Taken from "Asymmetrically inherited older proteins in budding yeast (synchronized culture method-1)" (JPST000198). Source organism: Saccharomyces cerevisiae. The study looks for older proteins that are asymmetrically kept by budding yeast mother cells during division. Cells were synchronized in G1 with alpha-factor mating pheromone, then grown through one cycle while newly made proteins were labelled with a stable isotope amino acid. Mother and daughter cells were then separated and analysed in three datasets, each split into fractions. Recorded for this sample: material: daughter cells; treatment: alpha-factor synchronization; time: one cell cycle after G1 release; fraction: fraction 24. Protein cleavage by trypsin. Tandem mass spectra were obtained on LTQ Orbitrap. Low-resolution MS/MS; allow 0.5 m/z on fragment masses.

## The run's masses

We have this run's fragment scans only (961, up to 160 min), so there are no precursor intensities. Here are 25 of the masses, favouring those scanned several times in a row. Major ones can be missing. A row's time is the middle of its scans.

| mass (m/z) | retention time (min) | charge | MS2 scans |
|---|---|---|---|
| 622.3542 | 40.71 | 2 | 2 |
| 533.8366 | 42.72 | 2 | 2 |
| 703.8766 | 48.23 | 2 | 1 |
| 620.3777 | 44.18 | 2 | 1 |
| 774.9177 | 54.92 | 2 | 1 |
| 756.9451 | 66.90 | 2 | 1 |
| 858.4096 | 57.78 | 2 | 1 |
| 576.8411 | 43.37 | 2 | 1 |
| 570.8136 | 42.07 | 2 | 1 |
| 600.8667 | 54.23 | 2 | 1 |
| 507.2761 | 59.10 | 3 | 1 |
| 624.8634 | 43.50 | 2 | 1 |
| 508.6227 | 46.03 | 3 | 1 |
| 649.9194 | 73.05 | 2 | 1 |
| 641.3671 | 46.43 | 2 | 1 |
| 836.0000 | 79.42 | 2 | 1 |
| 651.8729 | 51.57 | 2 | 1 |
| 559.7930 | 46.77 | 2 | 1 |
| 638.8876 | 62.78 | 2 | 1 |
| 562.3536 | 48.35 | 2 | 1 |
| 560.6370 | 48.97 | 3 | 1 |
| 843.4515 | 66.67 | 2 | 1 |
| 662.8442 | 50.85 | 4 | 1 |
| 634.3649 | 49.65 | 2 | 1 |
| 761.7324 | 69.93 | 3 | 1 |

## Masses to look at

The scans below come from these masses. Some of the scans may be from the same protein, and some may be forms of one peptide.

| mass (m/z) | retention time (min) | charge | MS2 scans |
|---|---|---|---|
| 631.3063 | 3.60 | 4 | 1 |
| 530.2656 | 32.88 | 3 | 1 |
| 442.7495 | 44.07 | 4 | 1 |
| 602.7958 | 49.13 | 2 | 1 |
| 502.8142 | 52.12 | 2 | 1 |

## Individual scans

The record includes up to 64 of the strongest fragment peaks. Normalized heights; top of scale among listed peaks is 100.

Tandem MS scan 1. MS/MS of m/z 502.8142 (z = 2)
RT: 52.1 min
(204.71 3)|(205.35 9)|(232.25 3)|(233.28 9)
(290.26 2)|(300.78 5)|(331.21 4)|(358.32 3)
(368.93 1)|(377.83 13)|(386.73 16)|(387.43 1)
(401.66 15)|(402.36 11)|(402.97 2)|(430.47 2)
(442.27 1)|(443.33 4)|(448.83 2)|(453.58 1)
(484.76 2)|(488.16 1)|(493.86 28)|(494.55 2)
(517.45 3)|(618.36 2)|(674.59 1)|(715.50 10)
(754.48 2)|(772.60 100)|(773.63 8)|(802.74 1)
Matched peaks: no assignments
Peptide: unidentified

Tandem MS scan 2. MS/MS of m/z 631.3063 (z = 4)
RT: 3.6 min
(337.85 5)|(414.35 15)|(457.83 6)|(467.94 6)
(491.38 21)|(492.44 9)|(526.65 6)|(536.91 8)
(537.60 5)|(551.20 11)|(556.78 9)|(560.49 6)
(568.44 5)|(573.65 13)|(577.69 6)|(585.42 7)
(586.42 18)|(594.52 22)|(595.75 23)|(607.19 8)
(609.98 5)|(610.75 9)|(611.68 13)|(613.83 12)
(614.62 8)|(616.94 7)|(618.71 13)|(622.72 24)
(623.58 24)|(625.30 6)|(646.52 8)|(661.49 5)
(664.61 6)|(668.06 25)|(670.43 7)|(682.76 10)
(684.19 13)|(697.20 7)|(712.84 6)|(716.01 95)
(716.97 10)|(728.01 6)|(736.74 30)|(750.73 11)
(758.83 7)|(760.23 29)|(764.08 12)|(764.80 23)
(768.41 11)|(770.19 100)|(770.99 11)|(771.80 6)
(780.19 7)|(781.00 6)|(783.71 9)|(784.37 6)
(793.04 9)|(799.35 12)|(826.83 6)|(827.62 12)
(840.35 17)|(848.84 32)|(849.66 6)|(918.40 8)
Matched peaks: 827.62 -> y7, 414.35 -> y7(2+), 610.75 -> y10(2+), 668.06 -> y11(2+), 736.74 -> y12(2+), 770.19 -> y18(3+), 716.01 -> b11(2+), 848.84 -> b13(2+)
Peptide: SKYHNHFHHNQQHPQQPMVK
Est. probability: 0.99

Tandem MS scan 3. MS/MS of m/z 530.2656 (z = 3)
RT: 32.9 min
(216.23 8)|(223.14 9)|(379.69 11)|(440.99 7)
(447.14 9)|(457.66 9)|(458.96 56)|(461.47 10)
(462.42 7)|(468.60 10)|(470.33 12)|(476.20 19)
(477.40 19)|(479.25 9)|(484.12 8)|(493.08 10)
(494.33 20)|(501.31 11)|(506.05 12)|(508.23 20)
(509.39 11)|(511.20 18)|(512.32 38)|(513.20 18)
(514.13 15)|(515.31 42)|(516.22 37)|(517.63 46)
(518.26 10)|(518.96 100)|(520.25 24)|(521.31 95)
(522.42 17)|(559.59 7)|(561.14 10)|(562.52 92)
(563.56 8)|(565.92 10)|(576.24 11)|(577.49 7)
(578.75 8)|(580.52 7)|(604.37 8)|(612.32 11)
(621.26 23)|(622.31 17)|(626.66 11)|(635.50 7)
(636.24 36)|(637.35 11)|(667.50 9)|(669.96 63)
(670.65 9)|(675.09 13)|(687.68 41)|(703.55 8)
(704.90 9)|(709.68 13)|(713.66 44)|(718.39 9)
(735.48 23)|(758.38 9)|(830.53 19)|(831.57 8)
Matched peaks: 521.31 -> y4, 636.24 -> y5, 735.48 -> y6, 562.52 -> y9(2+), 626.66 -> y10(2+), 669.96 -> y11(2+), 713.66 -> y12(2+), 477.40 -> b8(2+), 223.14 -> a2, 522.42 -> y4 13C, 637.35 -> y5 13C
Peptide: YSSKPYKVDNMTR
Est. probability: 0.99

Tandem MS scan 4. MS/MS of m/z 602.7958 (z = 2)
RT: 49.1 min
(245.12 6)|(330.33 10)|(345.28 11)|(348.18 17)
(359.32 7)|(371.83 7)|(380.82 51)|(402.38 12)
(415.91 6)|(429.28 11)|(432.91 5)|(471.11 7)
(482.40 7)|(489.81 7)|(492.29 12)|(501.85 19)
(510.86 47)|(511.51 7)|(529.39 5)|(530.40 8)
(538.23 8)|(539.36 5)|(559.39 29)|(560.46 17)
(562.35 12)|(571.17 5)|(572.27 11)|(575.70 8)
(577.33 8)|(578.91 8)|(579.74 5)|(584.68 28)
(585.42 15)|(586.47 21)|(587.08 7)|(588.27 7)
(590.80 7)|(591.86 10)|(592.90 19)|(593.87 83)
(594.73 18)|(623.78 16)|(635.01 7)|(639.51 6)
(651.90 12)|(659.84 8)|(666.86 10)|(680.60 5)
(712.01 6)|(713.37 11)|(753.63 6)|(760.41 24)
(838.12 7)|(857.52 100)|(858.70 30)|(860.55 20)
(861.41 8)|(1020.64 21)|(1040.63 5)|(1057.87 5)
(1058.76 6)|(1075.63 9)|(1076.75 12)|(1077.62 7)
Matched peaks: 345.28 -> y3, 492.29 -> y4, 760.41 -> y6, 380.82 -> y6(2+), 857.52 -> y7, 429.28 -> y7(2+), 1020.64 -> y8, 510.86 -> y8(2+), 559.39 -> y9(2+), 348.18 -> b3, 713.37 -> b6, 860.55 -> b7, 330.33 -> b3-H2O, 1040.63 -> b9-H2O, 593.87 -> parent-H2O(2+), 858.70 -> y7 13C, 861.41 -> b7 13C
Peptide: SPYPHMFPTK
Est. probability: 0.99

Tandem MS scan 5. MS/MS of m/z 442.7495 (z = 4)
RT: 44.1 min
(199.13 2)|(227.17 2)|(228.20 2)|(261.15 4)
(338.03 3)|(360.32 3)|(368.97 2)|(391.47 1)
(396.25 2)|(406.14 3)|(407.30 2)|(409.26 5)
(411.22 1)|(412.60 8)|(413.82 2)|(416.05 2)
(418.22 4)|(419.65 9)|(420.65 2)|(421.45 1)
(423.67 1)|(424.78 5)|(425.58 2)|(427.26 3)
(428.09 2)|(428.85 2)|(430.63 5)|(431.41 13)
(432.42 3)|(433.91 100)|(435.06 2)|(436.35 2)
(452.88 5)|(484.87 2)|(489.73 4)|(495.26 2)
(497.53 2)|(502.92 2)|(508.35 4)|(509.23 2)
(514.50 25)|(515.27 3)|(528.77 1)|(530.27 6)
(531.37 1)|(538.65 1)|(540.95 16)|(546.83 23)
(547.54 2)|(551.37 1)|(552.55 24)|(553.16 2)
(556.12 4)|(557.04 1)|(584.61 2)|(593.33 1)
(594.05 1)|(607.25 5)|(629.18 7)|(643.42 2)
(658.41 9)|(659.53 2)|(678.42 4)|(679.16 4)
Matched peaks: no assignments
Peptide: unknown

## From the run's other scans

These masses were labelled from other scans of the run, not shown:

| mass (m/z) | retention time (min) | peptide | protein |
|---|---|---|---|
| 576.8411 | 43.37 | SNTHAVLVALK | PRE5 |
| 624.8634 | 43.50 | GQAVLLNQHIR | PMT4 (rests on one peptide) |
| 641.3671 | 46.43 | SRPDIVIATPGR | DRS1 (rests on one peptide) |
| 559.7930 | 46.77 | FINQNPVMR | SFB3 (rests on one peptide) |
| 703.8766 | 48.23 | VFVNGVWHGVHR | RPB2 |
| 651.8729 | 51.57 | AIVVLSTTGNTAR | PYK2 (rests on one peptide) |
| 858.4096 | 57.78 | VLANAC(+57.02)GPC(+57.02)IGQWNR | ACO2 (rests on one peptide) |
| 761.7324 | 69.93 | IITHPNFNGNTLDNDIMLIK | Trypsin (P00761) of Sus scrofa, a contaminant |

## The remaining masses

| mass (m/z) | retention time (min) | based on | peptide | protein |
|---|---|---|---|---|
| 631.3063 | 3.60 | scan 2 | SKYHNHFHHNQQHPQQPMVK | SRO9 |
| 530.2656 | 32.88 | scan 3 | YSSKPYKVDNMTR | RPN2 |
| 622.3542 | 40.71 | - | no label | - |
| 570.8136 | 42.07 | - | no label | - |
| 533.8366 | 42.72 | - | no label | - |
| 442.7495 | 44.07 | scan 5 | no label | - |
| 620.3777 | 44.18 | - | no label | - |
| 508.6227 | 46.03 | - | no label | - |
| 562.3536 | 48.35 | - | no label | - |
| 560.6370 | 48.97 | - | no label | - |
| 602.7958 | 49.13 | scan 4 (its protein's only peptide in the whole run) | SPYPHMFPTK | TUM1 (rests on one peptide) |
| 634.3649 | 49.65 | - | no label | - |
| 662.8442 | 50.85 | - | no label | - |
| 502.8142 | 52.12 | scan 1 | no label | - |
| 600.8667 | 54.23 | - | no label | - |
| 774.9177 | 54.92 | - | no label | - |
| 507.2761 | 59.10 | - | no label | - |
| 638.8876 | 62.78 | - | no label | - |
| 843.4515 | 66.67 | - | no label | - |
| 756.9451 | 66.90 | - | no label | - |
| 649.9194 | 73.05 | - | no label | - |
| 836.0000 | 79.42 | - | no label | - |